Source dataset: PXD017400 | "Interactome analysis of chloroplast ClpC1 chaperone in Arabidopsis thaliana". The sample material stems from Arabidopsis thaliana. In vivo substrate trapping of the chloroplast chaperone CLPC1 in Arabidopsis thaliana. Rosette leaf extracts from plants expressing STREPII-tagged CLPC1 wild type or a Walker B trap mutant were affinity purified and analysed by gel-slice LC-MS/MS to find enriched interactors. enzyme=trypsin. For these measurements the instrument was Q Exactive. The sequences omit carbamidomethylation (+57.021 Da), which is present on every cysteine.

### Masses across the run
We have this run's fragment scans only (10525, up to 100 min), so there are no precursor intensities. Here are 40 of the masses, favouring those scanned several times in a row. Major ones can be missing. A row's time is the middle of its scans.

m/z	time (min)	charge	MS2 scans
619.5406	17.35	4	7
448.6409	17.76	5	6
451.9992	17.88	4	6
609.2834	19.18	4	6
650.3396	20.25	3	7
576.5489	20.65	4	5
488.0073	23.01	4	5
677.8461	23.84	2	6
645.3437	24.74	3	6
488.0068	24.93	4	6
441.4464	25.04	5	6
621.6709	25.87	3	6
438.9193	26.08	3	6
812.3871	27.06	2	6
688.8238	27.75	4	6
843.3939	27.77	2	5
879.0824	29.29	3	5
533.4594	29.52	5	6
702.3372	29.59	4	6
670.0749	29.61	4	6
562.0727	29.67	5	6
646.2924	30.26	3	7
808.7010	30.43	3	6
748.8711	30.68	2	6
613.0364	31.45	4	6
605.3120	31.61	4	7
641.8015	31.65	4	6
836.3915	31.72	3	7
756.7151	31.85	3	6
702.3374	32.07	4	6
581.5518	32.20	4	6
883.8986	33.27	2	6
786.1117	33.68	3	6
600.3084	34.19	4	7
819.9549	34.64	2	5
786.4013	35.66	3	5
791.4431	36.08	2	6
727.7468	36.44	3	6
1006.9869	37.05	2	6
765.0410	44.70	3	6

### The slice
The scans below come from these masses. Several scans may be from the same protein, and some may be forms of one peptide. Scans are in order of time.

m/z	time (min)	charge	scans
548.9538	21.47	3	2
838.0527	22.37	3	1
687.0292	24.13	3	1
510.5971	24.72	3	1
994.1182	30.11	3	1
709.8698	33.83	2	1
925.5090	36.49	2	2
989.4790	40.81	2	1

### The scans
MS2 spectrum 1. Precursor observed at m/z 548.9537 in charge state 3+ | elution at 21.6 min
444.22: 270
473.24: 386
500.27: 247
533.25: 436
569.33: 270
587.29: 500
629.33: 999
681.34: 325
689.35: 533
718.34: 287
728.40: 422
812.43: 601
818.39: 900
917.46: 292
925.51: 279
Annotation: {"y(4)": 500.27, "y(5)": 629.33, "b(7)": 689.35, "y(6)": 728.40, "b(8)": 818.39, "b(9)": 917.46}
Candidate peptides:
- SKAVESSEVVEIDPR - 90%
Protein: 26S proteasome non-ATPase regulatory subunit 1 homolog B (RPN2B, Q9MAT0)

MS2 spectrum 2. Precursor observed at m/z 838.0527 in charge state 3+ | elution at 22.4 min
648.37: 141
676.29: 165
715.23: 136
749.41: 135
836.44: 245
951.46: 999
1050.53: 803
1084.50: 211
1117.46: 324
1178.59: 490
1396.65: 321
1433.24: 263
Annotation: {"y(6)": 648.37, "y(7)": 749.41, "y(8)": 836.44, "y(9)": 951.46, "y(10)": 1050.53, "y(20)-NH3^2+": 1084.50, "y(11)": 1178.59, "y(13)": 1396.65}
Candidate peptides:
- ANAASDEKEAESMQVDSTATTVEK - 90%
Protein: 26S proteasome non-ATPase regulatory subunit 1 homolog B (RPN2B, Q9MAT0)

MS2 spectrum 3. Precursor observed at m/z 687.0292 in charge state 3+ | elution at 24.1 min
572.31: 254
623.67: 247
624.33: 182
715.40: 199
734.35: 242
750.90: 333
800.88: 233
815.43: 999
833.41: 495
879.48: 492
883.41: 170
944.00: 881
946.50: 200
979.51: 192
Annotation: {"y(12)^2+": 715.40, "y(13)^2+": 750.90, "b(14)^2+": 800.88, "y(14)^2+": 815.43, "y(15)^2+": 879.48, "y(16)^2+": 944.00, "y(17)^2+": 979.51}
Candidate peptides:
- TAEKEAEERLELSNQLAK - 90%
Protein: Structural maintenance of chromosomes protein 1 (SMC1, Q6Q1P4)

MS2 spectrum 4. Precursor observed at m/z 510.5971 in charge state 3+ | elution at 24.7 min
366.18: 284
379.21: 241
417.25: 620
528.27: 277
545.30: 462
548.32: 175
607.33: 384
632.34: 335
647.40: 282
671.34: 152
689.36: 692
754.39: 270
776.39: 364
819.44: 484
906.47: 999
Annotation: {"HLD internal": 366.18, "b(3)": 379.21, "y(3)": 417.25, "y(4)-NH3": 528.27, "y(4)": 545.30, "b(5)": 607.33, "y(5)": 632.34, "y(6)-H2O": 671.34, "y(6)": 689.36, "b(6)": 754.39, "y(7)": 776.39}
Candidate peptides:
- LQHLDFSGSQIER - 99%
Protein: Probable disease resistance protein At5g45510 (At5g45510, Q8VZC7)

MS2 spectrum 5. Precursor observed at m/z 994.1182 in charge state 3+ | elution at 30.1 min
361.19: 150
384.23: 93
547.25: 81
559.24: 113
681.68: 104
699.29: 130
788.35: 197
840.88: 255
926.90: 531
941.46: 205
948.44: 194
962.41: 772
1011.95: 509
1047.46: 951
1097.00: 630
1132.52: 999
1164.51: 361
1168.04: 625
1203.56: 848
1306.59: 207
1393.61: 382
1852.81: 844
Annotation: {"y(5)": 547.25, "b(8)-H2O": 699.29, "b(9)": 788.35, "y(17)^2+": 840.88, "y(19)^2+": 926.90, "y(9)": 948.44, "y(20)^2+": 962.41, "y(21)^2+": 1011.95, "y(22)^2+": 1047.46, "y(23)^2+": 1097.00, "y(24)^2+": 1132.52, "y(11)": 1164.51, "y(25)^2+": 1168.04, "y(26)^2+": 1203.56, "y(13)": 1306.59, "y(14)": 1393.61, "y(19)": 1852.81}
Candidate peptides:
- SAEESAAAAVAVAGDASESAASESGEKADEGR - 90%
Protein: Pre-mRNA-processing factor 39-1 (PRP39-1, Q93ZR3)

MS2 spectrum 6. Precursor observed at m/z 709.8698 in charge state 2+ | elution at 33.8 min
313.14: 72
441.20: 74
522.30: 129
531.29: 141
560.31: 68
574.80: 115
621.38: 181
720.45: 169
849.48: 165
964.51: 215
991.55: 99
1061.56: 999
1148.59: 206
Annotation: {"PDEV internal": 441.20, "y(4)": 522.30, "y(9)^2+": 531.29, "y(10)^2+": 574.80, "y(5)": 621.38, "y(6)": 720.45, "y(7)": 849.48, "y(8)": 964.51, "y(9)": 1061.56, "y(10)": 1148.59}
Candidate peptides:
- VGNSPDEVVSFLR - 99%
Protein: Brefeldin A-inhibited guanine nucleotide-exchange protein 1 (BIG1, F4JSZ5)

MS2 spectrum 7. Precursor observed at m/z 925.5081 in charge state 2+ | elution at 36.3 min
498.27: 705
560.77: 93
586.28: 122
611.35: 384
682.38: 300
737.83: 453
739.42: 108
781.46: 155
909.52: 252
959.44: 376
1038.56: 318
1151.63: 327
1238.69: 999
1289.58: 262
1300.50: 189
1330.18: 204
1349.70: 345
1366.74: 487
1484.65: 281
Annotation: {"y(4)": 498.27, "y(5)": 611.35, "y(6)": 682.38, "y(7)": 781.46, "y(8)": 909.52, "y(9)": 1038.56, "y(10)": 1151.63, "y(11)": 1238.69, "y(12)-NH3": 1349.70, "y(12)": 1366.74}
Candidate peptides:
- LELQQSLEQVALPEPR - 99%
Protein: At1g63610 (F24D7.19, Q9CAC8)

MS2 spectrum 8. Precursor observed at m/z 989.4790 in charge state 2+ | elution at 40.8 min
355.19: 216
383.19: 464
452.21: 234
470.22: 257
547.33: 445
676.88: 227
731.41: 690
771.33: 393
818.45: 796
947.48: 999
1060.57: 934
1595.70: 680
Annotation: {"b(4)": 383.19, "b(5)-H2O": 452.21, "b(5)": 470.22, "y(5)": 547.33, "y(7)": 731.41, "b(8)": 771.33, "y(8)": 818.45, "y(9)": 947.48, "y(10)": 1060.57}
Candidate peptides:
- [Gln->pyro-Glu]-QSLASEDGFIESPSPVGFK - 90%
Protein: Auxin transport protein BIG (BIG, Q9SRU2)

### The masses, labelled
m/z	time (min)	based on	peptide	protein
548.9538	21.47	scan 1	SKAVESSEVVEIDPR	RPN2B
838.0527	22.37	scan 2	ANAASDEKEAESMQVDSTATTVEK	RPN2B
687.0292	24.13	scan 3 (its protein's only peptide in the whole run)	TAEKEAEERLELSNQLAK	SMC1 (rests on one peptide)
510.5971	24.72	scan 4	LQHLDFSGSQIER	At5g45510
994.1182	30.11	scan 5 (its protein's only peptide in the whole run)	SAEESAAAAVAVAGDASESAASESGEKADEGR	PRP39-1 (rests on one peptide)
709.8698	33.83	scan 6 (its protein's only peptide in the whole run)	VGNSPDEVVSFLR	BIG1 (rests on one peptide)
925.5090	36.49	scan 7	LELQQSLEQVALPEPR	F24D7.19
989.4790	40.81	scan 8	[Gln->pyro-Glu]-QSLASEDGFIESPSPVGFK	BIG

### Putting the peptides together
- Scans 1 and 2: 2 peptides of 26S proteasome non-ATPase regulatory subunit 1 homolog B (RPN2B, Q9MAT0). These scans cover residues 119-133 and 873-896 of its 1001 residues.